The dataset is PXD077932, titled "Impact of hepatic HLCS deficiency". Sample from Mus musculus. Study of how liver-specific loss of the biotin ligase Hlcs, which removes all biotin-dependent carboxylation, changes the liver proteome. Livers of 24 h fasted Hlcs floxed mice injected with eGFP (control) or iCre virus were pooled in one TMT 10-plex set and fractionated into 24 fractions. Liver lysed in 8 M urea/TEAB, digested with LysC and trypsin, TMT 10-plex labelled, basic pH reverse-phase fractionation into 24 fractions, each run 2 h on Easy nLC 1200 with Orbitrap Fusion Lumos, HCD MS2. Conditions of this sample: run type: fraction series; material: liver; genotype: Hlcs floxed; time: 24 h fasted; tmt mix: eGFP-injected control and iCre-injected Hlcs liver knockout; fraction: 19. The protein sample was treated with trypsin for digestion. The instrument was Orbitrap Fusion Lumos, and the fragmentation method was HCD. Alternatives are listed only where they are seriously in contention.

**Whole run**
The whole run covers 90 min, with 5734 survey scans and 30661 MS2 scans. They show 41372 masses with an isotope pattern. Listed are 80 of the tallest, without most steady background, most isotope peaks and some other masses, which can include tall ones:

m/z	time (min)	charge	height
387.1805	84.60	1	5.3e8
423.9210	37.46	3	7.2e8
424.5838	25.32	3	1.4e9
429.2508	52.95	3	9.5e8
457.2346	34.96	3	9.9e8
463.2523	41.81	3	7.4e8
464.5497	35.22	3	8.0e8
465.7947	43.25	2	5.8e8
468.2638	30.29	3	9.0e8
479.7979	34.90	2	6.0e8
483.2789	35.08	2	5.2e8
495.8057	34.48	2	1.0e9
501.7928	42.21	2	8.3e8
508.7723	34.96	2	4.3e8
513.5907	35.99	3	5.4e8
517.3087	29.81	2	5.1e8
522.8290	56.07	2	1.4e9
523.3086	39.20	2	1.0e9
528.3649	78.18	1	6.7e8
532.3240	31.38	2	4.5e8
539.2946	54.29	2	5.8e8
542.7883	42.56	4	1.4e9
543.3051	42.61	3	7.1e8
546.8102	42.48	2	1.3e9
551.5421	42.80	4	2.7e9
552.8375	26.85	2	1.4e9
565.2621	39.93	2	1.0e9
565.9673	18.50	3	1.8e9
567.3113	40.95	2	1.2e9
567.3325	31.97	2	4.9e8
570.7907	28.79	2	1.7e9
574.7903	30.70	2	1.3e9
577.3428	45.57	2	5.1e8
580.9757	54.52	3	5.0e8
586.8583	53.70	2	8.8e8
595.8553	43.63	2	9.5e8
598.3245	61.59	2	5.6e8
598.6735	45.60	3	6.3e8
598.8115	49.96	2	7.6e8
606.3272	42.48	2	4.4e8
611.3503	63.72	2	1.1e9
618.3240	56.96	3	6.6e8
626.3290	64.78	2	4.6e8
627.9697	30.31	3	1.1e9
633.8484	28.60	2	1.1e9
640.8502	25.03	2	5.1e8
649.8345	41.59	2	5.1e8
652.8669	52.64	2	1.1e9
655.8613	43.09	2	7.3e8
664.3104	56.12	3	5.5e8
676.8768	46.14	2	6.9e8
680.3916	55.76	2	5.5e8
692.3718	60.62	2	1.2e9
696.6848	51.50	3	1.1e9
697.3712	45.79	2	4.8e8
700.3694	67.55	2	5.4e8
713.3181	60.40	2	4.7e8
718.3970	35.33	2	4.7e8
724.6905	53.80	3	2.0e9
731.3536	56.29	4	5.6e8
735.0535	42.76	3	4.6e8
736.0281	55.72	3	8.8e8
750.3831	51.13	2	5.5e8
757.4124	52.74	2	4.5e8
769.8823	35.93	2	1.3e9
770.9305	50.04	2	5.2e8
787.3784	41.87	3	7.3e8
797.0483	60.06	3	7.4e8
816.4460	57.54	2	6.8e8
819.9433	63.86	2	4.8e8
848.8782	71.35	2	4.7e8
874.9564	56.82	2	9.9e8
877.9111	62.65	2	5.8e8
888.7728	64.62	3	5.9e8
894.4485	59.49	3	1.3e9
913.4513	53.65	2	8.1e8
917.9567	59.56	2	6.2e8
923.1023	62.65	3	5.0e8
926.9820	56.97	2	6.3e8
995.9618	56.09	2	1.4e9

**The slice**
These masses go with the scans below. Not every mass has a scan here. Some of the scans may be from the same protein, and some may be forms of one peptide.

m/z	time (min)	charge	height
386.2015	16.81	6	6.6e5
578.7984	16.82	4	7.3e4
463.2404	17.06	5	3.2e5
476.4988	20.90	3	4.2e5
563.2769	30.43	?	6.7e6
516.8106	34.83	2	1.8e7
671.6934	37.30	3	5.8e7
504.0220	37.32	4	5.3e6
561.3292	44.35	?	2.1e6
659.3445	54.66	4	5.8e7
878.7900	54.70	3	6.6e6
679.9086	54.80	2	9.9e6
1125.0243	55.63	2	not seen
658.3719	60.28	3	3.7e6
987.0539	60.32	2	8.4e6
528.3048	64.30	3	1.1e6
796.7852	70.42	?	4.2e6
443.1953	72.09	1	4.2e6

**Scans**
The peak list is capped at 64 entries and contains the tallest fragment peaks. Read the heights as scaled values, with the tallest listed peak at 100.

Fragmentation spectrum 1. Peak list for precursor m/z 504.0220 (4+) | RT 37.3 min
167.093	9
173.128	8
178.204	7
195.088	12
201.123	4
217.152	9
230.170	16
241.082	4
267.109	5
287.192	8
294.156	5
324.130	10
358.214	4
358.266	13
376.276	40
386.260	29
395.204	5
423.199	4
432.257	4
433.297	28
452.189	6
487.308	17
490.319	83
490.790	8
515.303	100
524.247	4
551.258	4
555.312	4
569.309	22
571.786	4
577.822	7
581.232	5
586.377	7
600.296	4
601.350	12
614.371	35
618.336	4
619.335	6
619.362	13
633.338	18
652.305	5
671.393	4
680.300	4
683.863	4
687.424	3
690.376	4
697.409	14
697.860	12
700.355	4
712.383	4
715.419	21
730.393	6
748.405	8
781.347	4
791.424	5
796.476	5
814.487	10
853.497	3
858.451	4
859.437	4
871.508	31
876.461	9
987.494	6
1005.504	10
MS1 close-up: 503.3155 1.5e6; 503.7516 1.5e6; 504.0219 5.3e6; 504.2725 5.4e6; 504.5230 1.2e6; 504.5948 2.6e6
Peptide: [TMT6plex]-GVEVTVGHEQEEGGK[TMT6plex]
Certainty: 99%
Not ruled out: none in contention
Source protein: Glutamine amidotransferase-like class 1 domain-containing protein 3, mitochondrial (Gatd3, Q9D172)
Interpreted peaks: 376.276 y1+, 433.297 y2+, 217.152 y2++, 490.319 y3+, 619.362 y4+, 748.405 y5+, 876.461 y6+, 1005.504 y7+, 571.786 y8++, 600.296 y9++, 700.355 y11++, 287.192 b1+, 386.260 b2+, 515.303 b3+, 614.371 b4+, 715.419 b5+, 814.487 b6+, 871.508 b7+, 569.309 b9++, 633.338 b10++, 697.860 b11++, 601.350 y4-H2O+, 730.393 y5-H2O+, 858.451 y6-H2O+, 859.437 y6-NH3+, 987.494 y7-H2O+, 697.409 b5-H2O+, 796.476 b6-H2O+, 853.497 b7-H2O+, 358.266 a2+, 487.308 a3+, 586.377 a4+, 687.424 a5+, 167.093 internal GH-CO, 173.128 internal VT-CO, 195.088 internal GH, 201.123 internal VT, 267.109 internal HE, 294.156 internal VGH, 324.130 internal GHE, 395.204 internal TVGH, 423.199 internal VGHE, 452.189 internal GHEQ, 230.170 tag ion

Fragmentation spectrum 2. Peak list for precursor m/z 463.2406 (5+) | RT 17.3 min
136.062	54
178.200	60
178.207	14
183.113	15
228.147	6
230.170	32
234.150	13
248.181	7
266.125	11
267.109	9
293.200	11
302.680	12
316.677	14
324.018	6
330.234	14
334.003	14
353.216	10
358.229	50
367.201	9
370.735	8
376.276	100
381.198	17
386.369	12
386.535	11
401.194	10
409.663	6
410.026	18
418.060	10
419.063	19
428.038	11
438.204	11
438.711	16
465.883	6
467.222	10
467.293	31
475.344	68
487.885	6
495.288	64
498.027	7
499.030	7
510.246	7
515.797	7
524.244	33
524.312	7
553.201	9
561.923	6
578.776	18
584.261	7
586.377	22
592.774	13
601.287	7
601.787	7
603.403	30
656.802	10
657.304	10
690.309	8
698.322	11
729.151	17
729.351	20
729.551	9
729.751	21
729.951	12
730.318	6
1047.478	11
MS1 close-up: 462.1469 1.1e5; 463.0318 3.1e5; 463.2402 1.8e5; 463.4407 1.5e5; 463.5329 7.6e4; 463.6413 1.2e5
Peptide: [TMT6plex]-QHHEDGNHQM[Oxidation]LHQVK[TMT6plex]
Certainty: 99%
Not ruled out: none in contention
Source protein: Beta-mannosidase (Manba, Q8K2I4)
Interpreted peaks: 376.276 y1+, 475.344 y2+, 603.403 y3+, 370.735 y4++, 358.229 b1+, 495.288 b2+, 316.677 b3++, 381.198 b4++, 438.711 b5++, 467.222 b6++, 1047.478 b7+, 524.244 b7++, 592.774 b8++, 656.802 b9++, 438.204 b9+++, 730.318 b10++, 586.377 y3-NH3+, 584.261 b8-NH3++, 330.234 a1+, 467.293 a2+, 266.125 internal HQ, 267.109 internal HE, 230.170 tag ion, 657.304 b9++ iso1

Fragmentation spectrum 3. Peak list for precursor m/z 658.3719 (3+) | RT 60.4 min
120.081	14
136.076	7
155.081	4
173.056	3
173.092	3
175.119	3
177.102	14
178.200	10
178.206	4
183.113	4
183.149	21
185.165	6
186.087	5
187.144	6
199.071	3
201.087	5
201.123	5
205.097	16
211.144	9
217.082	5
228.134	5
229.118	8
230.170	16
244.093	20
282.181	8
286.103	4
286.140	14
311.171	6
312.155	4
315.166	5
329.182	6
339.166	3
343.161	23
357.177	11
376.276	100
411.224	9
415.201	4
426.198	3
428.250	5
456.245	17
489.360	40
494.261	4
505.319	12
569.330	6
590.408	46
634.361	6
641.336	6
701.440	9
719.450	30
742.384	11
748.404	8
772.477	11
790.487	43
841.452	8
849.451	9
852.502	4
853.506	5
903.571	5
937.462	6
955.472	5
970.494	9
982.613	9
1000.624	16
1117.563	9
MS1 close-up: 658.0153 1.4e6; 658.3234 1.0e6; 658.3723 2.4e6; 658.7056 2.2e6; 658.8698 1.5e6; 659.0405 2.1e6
Peptide: IDGAVISESTPIAETIK[TMT6plex]
Certainty: 99%
Not ruled out: none in contention
Source protein: Lamina-associated polypeptide 2, isoforms beta/delta/epsilon/gamma (Tmpo, Q61029)
Interpreted peaks: 376.276 y1+, 489.360 y2+, 590.408 y3+, 719.450 y4+, 790.487 y5+, 903.571 y6+, 1000.624 y7+, 229.118 b2+, 286.140 b3+, 357.177 b4+, 456.245 b5+, 569.330 b6+, 701.440 y4-H2O+, 772.477 y5-H2O+, 982.613 y7-H2O+, 339.166 b4-H2O+, 955.472 b10-H2O+, 201.123 a2+, 329.182 a4+, 428.250 a5+, 173.056 internal DG, 173.092 internal AE-CO, 183.149 internal PI-CO, 199.071 internal SE-H2O, 201.087 internal AE, 211.144 internal PI, 217.082 internal SE, 228.134 internal GAV, 244.093 internal DGA, 282.181 internal PIA, 343.161 internal DGAV, 411.224 internal PIAE, 230.170 tag ion

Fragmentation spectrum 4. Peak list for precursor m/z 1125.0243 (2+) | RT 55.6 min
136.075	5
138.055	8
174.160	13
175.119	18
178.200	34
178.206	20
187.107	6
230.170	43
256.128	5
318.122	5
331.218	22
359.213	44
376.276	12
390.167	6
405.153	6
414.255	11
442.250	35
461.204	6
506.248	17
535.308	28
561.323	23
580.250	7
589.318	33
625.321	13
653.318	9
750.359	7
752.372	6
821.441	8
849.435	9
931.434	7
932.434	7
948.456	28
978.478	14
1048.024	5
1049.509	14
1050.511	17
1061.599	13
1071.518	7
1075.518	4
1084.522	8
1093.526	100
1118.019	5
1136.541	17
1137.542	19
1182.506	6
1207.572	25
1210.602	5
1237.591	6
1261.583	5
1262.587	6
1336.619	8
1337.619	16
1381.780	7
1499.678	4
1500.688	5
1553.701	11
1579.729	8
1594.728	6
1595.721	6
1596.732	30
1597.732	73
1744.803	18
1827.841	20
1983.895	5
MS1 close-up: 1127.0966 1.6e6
Peptide: [TMT6plex]-EM[Oxidation]FPYEASTPTGISASC[Carbamidomethyl]R
Certainty: 99%
Not ruled out: none in contention
Source protein: Lamina-associated polypeptide 2, isoforms beta/delta/epsilon/gamma (Tmpo, Q61029)
Interpreted peaks: 175.119 y1+, 580.250 y5+, 948.456 y9+, 1049.509 y10+, 1136.541 y11+, 1207.572 y12+, 1336.619 y13+, 1596.732 y15+, 359.213 b1+, 506.248 b2+, 653.318 b3+, 750.359 b4+, 1499.678 b11+, 318.122 y2-NH3+, 405.153 y3-NH3+, 931.434 y9-NH3+, 442.250 b2-CH4SO+, 589.318 b3-CH4SO+, 849.435 b5-CH4SO+, 978.478 b6-CH4SO+, 1237.591 b9-CH4SO+, 331.218 a1+, 625.321 a3+, 256.128 internal PTG, 390.167 internal PYE, 461.204 internal PYEA, 136.075 Imm-Y, 230.170 tag ion, 932.434 y9-NH3+ iso1, 1050.511 y10+ iso1, 1137.542 y11+ iso1, 1500.688 b11+ iso1

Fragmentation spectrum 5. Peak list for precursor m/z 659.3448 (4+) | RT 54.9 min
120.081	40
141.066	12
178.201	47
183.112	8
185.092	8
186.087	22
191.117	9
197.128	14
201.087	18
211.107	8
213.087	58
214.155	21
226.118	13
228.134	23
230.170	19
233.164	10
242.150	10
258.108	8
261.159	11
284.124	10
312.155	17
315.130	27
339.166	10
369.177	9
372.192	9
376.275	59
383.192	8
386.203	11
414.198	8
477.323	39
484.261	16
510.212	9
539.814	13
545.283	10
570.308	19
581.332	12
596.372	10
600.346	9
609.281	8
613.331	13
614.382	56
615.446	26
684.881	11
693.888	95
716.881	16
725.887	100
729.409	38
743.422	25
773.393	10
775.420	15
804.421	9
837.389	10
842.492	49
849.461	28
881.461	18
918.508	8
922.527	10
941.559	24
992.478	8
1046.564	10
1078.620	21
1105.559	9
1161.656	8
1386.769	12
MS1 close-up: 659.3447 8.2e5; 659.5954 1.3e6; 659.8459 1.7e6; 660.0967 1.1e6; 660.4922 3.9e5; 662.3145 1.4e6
Peptide: GGAEVQIFAPDVPQM[Oxidation]HVIDHTK[TMT6plex]
Certainty: 99%
Not ruled out: none in contention
Source protein: Glutamine amidotransferase-like class 1 domain-containing protein 3, mitochondrial (Gatd3, Q9D172)
Interpreted peaks: 376.275 y1+, 477.323 y2+, 614.382 y3+, 729.409 y4+, 842.492 y5+, 941.559 y6+, 1078.620 y7+, 539.814 y7++, 613.331 y8++, 725.887 y10++, 484.261 y10+++, 775.420 y11++, 881.461 y13++, 186.087 b3+, 315.130 b4+, 414.198 b5+, 596.372 y3-H2O+, 1161.656 y8-CH4SO+, 581.332 y8-CH4SO++, 1386.769 y10-CH4SO+, 693.888 y10-CH4SO++, 716.881 y10-H2O++, 743.422 y11-CH4SO++, 849.461 y13-CH4SO++, 386.203 a5+, 185.092 internal PD-CO, 197.128 internal VP, 201.087 internal AE, 213.087 internal PD, 214.155 internal QI-CO, 226.118 internal PQ, 228.134 internal VQ, 233.164 internal IF-CO, 242.150 internal QI, 258.108 internal GAE, 261.159 internal IF, 284.124 internal APD, 312.155 internal PDV, 383.192 internal APDV, 510.212 internal PQM[Oxidation]H, 609.281 internal PQM[Oxidation]HV, 120.081 Imm-F, 230.170 tag ion

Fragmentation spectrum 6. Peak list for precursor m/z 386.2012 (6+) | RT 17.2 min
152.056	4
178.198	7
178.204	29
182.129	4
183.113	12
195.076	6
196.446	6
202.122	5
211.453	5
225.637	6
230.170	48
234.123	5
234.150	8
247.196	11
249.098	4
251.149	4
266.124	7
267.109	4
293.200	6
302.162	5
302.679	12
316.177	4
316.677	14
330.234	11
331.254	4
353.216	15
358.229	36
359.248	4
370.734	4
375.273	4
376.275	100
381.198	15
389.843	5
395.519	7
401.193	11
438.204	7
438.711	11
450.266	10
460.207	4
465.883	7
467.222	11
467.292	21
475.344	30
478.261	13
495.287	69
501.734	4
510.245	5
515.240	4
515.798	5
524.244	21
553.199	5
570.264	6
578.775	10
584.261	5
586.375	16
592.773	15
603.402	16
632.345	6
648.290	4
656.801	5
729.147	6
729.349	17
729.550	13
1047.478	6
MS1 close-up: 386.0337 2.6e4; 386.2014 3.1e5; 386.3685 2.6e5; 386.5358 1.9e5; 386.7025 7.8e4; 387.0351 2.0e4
The same neutral mass as scan 2, at another charge and at about the same time. The peaks in common include that scan's b7++, b8++, b9++, b9+++, y1+, y2+, y3+ and y4++.
Peptide: [TMT6plex]-QHHEDGNHQM[Oxidation]LHQVK[TMT6plex]
Certainty: 99%
Not ruled out: none in contention
Source protein: Beta-mannosidase (Manba, Q8K2I4)
Interpreted peaks: 376.275 y1+, 475.344 y2+, 603.402 y3+, 370.734 y4++, 358.229 b1+, 495.287 b2+, 632.345 b3+, 316.677 b3++, 211.453 b3+++, 381.198 b4++, 438.711 b5++, 467.222 b6++, 1047.478 b7+, 524.244 b7++, 592.773 b8++, 395.519 b8+++, 656.801 b9++, 438.204 b9+++, 359.248 y1-NH3+, 586.375 y3-NH3+, 478.261 b2-NH3+, 515.240 b7-H2O++, 584.261 b8-NH3++, 648.290 b9-NH3++, 330.234 a1+, 467.292 a2+, 249.098 internal HE-H2O, 251.149 internal LH, 266.124 internal HQ, 267.109 internal HE, 230.170 tag ion

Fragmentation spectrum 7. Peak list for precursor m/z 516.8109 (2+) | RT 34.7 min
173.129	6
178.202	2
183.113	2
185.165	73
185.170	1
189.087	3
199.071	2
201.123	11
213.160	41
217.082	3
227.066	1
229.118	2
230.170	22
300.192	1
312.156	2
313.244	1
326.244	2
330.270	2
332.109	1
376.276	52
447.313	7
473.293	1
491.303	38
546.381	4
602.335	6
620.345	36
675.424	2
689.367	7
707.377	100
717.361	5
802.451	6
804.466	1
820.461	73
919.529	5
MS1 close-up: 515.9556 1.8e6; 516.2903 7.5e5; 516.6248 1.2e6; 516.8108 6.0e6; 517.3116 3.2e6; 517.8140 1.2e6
Peptide: IVLSEDK[TMT6plex]
Certainty: 99%
Not ruled out: none in contention
Source protein: Beta-mannosidase (Manba, Q8K2I4)
Interpreted peaks: 376.276 y1+, 491.303 y2+, 620.345 y3+, 707.377 y4+, 820.461 y5+, 919.529 y6+, 213.160 b2+, 326.244 b3+, 473.293 y2-H2O+, 602.335 y3-H2O+, 689.367 y4-H2O+, 802.451 y5-H2O+, 185.165 a2+, 173.129 internal LS-CO, 183.113 internal LS-H2O, 189.087 internal SE-CO, 199.071 internal SE-H2O, 201.123 internal LS, 217.082 internal SE, 300.192 internal VLS, 332.109 internal SED, 230.170 tag ion

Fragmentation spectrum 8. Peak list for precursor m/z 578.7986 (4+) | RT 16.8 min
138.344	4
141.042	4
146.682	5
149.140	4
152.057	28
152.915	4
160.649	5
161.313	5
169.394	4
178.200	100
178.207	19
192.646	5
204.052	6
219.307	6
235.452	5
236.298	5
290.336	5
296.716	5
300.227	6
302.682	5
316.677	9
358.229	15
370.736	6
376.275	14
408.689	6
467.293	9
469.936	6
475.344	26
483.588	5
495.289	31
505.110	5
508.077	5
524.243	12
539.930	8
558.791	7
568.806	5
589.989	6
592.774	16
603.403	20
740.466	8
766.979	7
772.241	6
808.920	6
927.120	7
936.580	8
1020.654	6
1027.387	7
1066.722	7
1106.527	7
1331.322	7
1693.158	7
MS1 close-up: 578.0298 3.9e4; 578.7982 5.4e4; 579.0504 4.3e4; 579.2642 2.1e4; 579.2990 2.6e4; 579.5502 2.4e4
The same neutral mass as scan 2, at another charge and at about the same time. The peaks in common include that scan's b2+, b3++, b7++, b8++, y1+, y2+, y3+ and y4++.
Peptide: [TMT6plex]-QHHEDGNHQM[Oxidation]LHQVK[TMT6plex]
Certainty: 99%
Not ruled out: none in contention
Source protein: Beta-mannosidase (Manba, Q8K2I4)
Interpreted peaks: 376.275 y1+, 475.344 y2+, 603.403 y3+, 740.466 y4+, 370.736 y4++, 358.229 b1+, 495.289 b2+, 316.677 b3++, 524.243 b7++, 592.774 b8++, 936.580 y6-CH4SO+, 467.293 a2+

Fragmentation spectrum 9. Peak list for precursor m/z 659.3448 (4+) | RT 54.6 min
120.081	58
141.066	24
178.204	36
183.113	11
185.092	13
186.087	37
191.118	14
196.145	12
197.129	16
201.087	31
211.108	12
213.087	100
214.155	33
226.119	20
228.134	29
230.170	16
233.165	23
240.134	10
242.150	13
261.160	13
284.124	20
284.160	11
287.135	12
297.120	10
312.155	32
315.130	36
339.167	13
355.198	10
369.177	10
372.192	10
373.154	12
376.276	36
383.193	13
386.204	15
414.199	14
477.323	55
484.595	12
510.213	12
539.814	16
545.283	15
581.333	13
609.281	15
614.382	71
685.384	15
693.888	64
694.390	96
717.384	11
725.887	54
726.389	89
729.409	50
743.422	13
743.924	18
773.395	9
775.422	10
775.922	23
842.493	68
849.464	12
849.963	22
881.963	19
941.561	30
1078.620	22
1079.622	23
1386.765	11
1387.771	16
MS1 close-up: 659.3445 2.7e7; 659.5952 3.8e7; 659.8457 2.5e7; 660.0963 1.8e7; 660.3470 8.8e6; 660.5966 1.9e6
Same precursor as scan 5 and at about the same time. Recurring here: scan 5's y3+, y4+, y5+, y6+, y7+, y7++, y10++ and y11++.
Peptide: GGAEVQIFAPDVPQM[Oxidation]HVIDHTK[TMT6plex]
Certainty: 95%
Not ruled out: none in contention
Source protein: Glutamine amidotransferase-like class 1 domain-containing protein 3, mitochondrial (Gatd3, Q9D172)
Interpreted peaks: 376.276 y1+, 477.323 y2+, 614.382 y3+, 729.409 y4+, 842.493 y5+, 941.561 y6+, 1078.620 y7+, 539.814 y7++, 725.887 y10++, 775.422 y11++, 186.087 b3+, 315.130 b4+, 414.199 b5+, 1386.765 y10-CH4SO+, 693.888 y10-CH4SO++, 743.422 y11-CH4SO++, 297.120 b4-H2O+, 287.135 a4+, 386.204 a5+, 284.124 internal APD, 312.155 internal PDV, 373.154 internal PQM[Oxidation], 383.193 internal APDV, 510.213 internal PQM[Oxidation]H, 609.281 internal PQM[Oxidation]HV, 120.081 Imm-F, 230.170 tag ion, 694.390 y10-CH4SO++ iso1, 726.389 y10++ iso1, 743.924 y11-CH4SO++ iso1, 1079.622 y7+ iso1, 1387.771 y10-CH4SO+ iso1

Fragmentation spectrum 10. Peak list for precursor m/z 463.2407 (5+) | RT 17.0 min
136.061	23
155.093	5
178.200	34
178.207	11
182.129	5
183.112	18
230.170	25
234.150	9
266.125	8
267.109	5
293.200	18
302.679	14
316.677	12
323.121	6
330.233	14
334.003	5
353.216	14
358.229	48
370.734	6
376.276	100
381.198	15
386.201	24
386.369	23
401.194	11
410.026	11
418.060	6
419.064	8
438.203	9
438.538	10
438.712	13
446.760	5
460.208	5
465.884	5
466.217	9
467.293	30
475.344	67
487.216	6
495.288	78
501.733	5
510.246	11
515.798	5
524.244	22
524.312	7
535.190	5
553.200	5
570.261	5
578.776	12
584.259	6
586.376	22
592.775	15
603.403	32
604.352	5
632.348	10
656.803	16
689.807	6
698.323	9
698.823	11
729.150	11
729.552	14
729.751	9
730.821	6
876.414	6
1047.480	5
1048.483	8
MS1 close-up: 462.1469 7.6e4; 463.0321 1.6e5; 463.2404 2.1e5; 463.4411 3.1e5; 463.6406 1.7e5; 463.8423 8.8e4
Same precursor as scan 2 and at about the same time. Recurring here: that scan's b7++, b8++, b9++, b9+++, y1+, y2+, y3+ and y4++.
Peptide: [TMT6plex]-QHHEDGNHQM[Oxidation]LHQVK[TMT6plex]
Certainty: 99%
Not ruled out: none in contention
Source protein: Beta-mannosidase (Manba, Q8K2I4)
Interpreted peaks: 376.276 y1+, 475.344 y2+, 603.403 y3+, 370.734 y4++, 358.229 b1+, 495.288 b2+, 632.348 b3+, 316.677 b3++, 381.198 b4++, 876.414 b5+, 438.712 b5++, 1047.480 b7+, 524.244 b7++, 592.775 b8++, 656.803 b9++, 438.203 b9+++, 487.216 b10+++, 586.376 y3-NH3+, 584.259 b8-NH3++, 330.233 a1+, 467.293 a2+, 604.352 a3+, 266.125 internal HQ, 267.109 internal HE, 230.170 tag ion, 438.538 b9+++ iso1

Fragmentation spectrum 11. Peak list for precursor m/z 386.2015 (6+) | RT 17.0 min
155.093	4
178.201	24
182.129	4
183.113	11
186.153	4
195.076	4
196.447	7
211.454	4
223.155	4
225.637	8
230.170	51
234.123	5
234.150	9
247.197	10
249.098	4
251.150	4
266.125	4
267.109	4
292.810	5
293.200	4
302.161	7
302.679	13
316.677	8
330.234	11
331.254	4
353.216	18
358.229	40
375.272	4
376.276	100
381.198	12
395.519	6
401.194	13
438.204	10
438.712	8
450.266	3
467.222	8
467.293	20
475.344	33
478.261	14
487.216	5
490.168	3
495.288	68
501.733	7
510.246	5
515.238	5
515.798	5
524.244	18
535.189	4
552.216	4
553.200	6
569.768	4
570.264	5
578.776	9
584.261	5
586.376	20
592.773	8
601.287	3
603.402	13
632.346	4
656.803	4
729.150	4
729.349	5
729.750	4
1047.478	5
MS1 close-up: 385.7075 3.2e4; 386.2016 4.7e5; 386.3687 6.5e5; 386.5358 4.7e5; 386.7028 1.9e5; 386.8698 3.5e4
Same neutral mass as scan 8, in a different charge state and at about the same time. Shared peaks include scan 8's b1+, b2+, b3++, b7++, b8++, y1+, y2+ and y3+.
Peptide: [TMT6plex]-QHHEDGNHQM[Oxidation]LHQVK[TMT6plex]
Certainty: 99%
Not ruled out: none in contention
Source protein: Beta-mannosidase (Manba, Q8K2I4)
Interpreted peaks: 376.276 y1+, 475.344 y2+, 603.402 y3+, 358.229 b1+, 495.288 b2+, 632.346 b3+, 316.677 b3++, 211.454 b3+++, 381.198 b4++, 438.712 b5++, 292.810 b5+++, 467.222 b6++, 1047.478 b7+, 524.244 b7++, 592.773 b8++, 395.519 b8+++, 656.803 b9++, 438.204 b9+++, 487.216 b10+++, 586.376 y3-NH3+, 478.261 b2-NH3+, 515.238 b7-H2O++, 584.261 b8-NH3++, 330.234 a1+, 467.293 a2+, 223.155 internal LH-CO, 249.098 internal HE-H2O, 251.150 internal LH, 266.125 internal HQ, 267.109 internal HE, 230.170 tag ion

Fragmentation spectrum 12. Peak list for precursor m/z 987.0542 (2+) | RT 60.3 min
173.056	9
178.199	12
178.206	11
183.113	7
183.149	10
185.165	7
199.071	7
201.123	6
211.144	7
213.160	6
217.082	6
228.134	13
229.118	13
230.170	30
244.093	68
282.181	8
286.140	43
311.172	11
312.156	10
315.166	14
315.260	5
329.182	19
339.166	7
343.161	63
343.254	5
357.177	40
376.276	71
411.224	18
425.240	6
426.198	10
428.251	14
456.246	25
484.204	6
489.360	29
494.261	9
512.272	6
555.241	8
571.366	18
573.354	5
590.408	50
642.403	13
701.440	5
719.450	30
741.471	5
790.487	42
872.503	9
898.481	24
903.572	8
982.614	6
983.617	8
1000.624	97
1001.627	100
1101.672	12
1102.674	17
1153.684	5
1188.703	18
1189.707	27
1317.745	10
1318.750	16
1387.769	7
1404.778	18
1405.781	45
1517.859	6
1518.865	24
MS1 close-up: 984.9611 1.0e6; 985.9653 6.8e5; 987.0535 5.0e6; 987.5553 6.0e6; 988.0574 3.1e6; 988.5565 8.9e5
Same neutral mass as scan 3, at another charge and at about the same time. Shared peaks include that scan's b5+, y1+, y2+, y3+, y4+, y5+, y6+ and y7+.
Peptide: IDGAVISESTPIAETIK[TMT6plex]
Certainty: 99%
Not ruled out: none in contention
Source protein: Lamina-associated polypeptide 2, isoforms beta/delta/epsilon/gamma (Tmpo, Q61029)
Interpreted peaks: 376.276 y1+, 489.360 y2+, 590.408 y3+, 719.450 y4+, 790.487 y5+, 903.572 y6+, 1000.624 y7+, 1101.672 y8+, 1188.703 y9+, 1317.745 y10+, 1404.778 y11+, 1517.859 y12+, 229.118 b2+, 286.140 b3+, 357.177 b4+, 456.246 b5+, 701.440 y4-H2O+, 982.614 y7-H2O+, 339.166 b4-H2O+, 201.123 a2+, 329.182 a4+, 428.251 a5+, 173.056 internal DG, 183.149 internal PI-CO, 185.165 internal VI-CO, 199.071 internal SE-H2O, 211.144 internal PI, 213.160 internal VI, 217.082 internal SE, 228.134 internal GAV, 244.093 internal DGA, 282.181 internal PIA, 343.161 internal DGAV, 411.224 internal PIAE, 512.272 internal PIAET, 230.170 tag ion, 1001.627 y7+ iso1

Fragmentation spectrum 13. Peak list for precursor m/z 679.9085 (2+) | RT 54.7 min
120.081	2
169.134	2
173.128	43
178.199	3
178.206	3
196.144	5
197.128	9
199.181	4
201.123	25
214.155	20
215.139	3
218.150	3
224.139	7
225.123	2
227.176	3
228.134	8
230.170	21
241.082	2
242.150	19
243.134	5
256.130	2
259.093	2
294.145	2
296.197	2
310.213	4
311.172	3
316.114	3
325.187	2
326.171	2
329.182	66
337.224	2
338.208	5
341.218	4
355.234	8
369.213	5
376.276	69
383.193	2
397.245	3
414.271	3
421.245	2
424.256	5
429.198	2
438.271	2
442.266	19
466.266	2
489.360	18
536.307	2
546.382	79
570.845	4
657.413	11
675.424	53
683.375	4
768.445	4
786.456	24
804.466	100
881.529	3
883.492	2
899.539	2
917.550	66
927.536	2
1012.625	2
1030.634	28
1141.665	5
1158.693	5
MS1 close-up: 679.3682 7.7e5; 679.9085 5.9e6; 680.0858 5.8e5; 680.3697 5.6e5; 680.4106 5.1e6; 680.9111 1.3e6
Peptide: TVQLIEEGIK[TMT6plex]
Certainty: 99%
Not ruled out: none in contention
Source protein: Beta-mannosidase (Manba, Q8K2I4)
Interpreted peaks: 376.276 y1+, 489.360 y2+, 546.382 y3+, 675.424 y4+, 804.466 y5+, 917.550 y6+, 1030.634 y7+, 1158.693 y8+, 201.123 b2+, 329.182 b3+, 442.266 b4+, 657.413 y4-H2O+, 786.456 y5-H2O+, 899.539 y6-H2O+, 1012.625 y7-H2O+, 1141.665 y8-NH3+, 570.845 y8-H2O++, 311.172 b3-H2O+, 424.256 b4-H2O+, 173.128 a2+, 414.271 a4+, 199.181 internal LI-CO, 214.155 internal QL-CO, 215.139 internal IE-CO, 225.123 internal IE-H2O, 227.176 internal LI, 228.134 internal VQ, 241.082 internal EE-H2O, 242.150 internal QL, 243.134 internal IE, 259.093 internal EE, 316.114 internal EEG, 341.218 internal VQL, 355.234 internal QLI, 429.198 internal IEEG, 230.170 tag ion

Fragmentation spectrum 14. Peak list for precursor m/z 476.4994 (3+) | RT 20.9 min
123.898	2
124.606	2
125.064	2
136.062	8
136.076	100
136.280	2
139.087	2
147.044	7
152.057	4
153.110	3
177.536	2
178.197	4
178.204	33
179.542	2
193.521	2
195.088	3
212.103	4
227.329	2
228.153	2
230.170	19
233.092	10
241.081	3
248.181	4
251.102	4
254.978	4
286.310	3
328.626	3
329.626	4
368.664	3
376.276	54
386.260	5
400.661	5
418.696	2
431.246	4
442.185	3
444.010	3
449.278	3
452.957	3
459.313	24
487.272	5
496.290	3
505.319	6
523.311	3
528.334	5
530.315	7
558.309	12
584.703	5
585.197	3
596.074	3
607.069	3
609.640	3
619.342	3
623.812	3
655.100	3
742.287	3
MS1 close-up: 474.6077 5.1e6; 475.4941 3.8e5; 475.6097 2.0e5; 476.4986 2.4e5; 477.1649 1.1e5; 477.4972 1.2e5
Peptide: none found

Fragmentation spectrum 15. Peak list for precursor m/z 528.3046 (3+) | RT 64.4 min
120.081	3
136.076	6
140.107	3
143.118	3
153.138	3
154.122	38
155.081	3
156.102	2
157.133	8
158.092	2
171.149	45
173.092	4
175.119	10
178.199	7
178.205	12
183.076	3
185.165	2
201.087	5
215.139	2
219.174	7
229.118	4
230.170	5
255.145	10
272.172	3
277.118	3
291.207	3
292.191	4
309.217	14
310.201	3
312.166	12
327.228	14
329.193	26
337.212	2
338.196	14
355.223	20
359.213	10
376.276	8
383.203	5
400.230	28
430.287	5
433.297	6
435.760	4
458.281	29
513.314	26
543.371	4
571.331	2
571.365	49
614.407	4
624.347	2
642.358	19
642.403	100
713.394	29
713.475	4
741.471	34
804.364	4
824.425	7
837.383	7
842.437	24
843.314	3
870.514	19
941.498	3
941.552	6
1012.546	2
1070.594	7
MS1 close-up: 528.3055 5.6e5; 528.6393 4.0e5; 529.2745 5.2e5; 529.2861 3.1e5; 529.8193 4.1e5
Peptide: [TMT6plex]-EVLAVEAELAGPR
Certainty: 99%
Not ruled out: none in contention
Source protein: Required for excision 1-B domain-containing protein (Rex1bd, Q9CYZ6)
Interpreted peaks: 175.119 y1+, 272.172 y2+, 329.193 y3+, 400.230 y4+, 513.314 y5+, 642.358 y6+, 713.394 y7+, 842.437 y8+, 941.498 y9+, 1012.546 y10+, 359.213 b1+, 458.281 b2+, 571.365 b3+, 642.403 b4+, 741.471 b5+, 870.514 b6+, 941.552 b7+, 1070.594 b8+, 158.092 y1-NH3+, 255.145 y2-NH3+, 312.166 y3-NH3+, 383.203 y4-NH3+, 624.347 y6-H2O+, 824.425 y8-H2O+, 430.287 a2+, 543.371 a3+, 614.407 a4+, 713.475 a5+, 155.081 internal GP, 173.092 internal EA-CO, 183.076 internal EA-H2O, 201.087 internal EA, 229.118 internal VE, 230.170 tag ion

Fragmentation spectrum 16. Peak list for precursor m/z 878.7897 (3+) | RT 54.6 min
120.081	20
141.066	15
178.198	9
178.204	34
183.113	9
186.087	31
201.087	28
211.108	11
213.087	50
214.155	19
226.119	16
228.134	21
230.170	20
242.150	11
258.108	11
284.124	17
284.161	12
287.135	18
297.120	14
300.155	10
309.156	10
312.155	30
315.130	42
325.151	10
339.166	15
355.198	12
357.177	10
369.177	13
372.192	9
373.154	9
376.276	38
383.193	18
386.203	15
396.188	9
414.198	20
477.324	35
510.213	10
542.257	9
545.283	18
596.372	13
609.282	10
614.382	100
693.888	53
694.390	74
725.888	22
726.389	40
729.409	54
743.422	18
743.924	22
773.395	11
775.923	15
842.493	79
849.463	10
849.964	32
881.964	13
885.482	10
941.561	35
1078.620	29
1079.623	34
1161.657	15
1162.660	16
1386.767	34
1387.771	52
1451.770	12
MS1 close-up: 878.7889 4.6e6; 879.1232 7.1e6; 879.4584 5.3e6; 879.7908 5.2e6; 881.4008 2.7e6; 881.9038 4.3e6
The same neutral mass as scan 5, in a different charge state and at about the same time. The peaks in common include scan 5's y1+, y2+, y3+, y4+, y5+, y6+, y7+ and y10++.
Peptide: GGAEVQIFAPDVPQM[Oxidation]HVIDHTK[TMT6plex]
Certainty: 95%
Not ruled out: none in contention
Source protein: Glutamine amidotransferase-like class 1 domain-containing protein 3, mitochondrial (Gatd3, Q9D172)
Interpreted peaks: 376.276 y1+, 477.324 y2+, 614.382 y3+, 729.409 y4+, 842.493 y5+, 941.561 y6+, 1078.620 y7+, 725.888 y10++, 186.087 b3+, 315.130 b4+, 414.198 b5+, 542.257 b6+, 596.372 y3-H2O+, 1161.657 y8-CH4SO+, 1386.767 y10-CH4SO+, 693.888 y10-CH4SO++, 297.120 b4-H2O+, 396.188 b5-H2O+, 287.135 a4+, 386.203 a5+, 258.108 internal GAE, 284.124 internal APD, 300.155 internal AEV, 312.155 internal PDV, 339.166 internal EVQ-H2O, 357.177 internal EVQ, 373.154 internal PQM[Oxidation], 383.193 internal APDV, 510.213 internal PQM[Oxidation]H, 609.282 internal PQM[Oxidation]HV, 120.081 Imm-F, 230.170 tag ion, 694.390 y10-CH4SO++ iso1, 1079.623 y7+ iso1, 1162.660 y8-CH4SO+ iso1, 1387.771 y10-CH4SO+ iso1

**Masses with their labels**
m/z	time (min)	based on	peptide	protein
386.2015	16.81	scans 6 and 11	[TMT6plex]-QHHEDGNHQM[Oxidation]LHQVK[TMT6plex]	Manba
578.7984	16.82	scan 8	[TMT6plex]-QHHEDGNHQM[Oxidation]LHQVK[TMT6plex]	Manba
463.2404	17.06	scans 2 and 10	[TMT6plex]-QHHEDGNHQM[Oxidation]LHQVK[TMT6plex]	Manba
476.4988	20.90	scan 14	not assigned	-
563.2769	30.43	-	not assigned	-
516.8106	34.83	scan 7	IVLSEDK[TMT6plex]	Manba
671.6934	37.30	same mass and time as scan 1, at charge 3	[TMT6plex]-GVEVTVGHEQEEGGK[TMT6plex]	Gatd3
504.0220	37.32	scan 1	[TMT6plex]-GVEVTVGHEQEEGGK[TMT6plex]	Gatd3
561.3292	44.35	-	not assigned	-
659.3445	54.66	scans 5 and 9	GGAEVQIFAPDVPQM[Oxidation]HVIDHTK[TMT6plex]	Gatd3
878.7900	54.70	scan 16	GGAEVQIFAPDVPQM[Oxidation]HVIDHTK[TMT6plex]	Gatd3
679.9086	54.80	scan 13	TVQLIEEGIK[TMT6plex]	Manba
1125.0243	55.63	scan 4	[TMT6plex]-EM[Oxidation]FPYEASTPTGISASC[Carbamidomethyl]R	Tmpo
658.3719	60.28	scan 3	IDGAVISESTPIAETIK[TMT6plex]	Tmpo
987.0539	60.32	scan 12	IDGAVISESTPIAETIK[TMT6plex]	Tmpo
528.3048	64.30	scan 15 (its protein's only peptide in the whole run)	[TMT6plex]-EVLAVEAELAGPR	Rex1bd (rests on one peptide)
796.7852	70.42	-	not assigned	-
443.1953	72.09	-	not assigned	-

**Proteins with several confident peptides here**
- Scans 1, 5, 9 and 16: 2 peptides of Glutamine amidotransferase-like class 1 domain-containing protein 3, mitochondrial (Gatd3, Q9D172). These scans cover residues 71-92 and 187-201 of its 266 residues.
- Scans 2, 6, 7, 8, 10, 11 and 13: 3 peptides of Beta-mannosidase (Manba, Q8K2I4). These scans cover residues 325-334, 492-498 and 586-600 of its 879 residues.
- Scans 3, 4 and 12: 2 peptides of Lamina-associated polypeptide 2, isoforms beta/delta/epsilon/gamma (Tmpo, Q61029). These scans cover residues 269-285 and 346-363 of its 452 residues.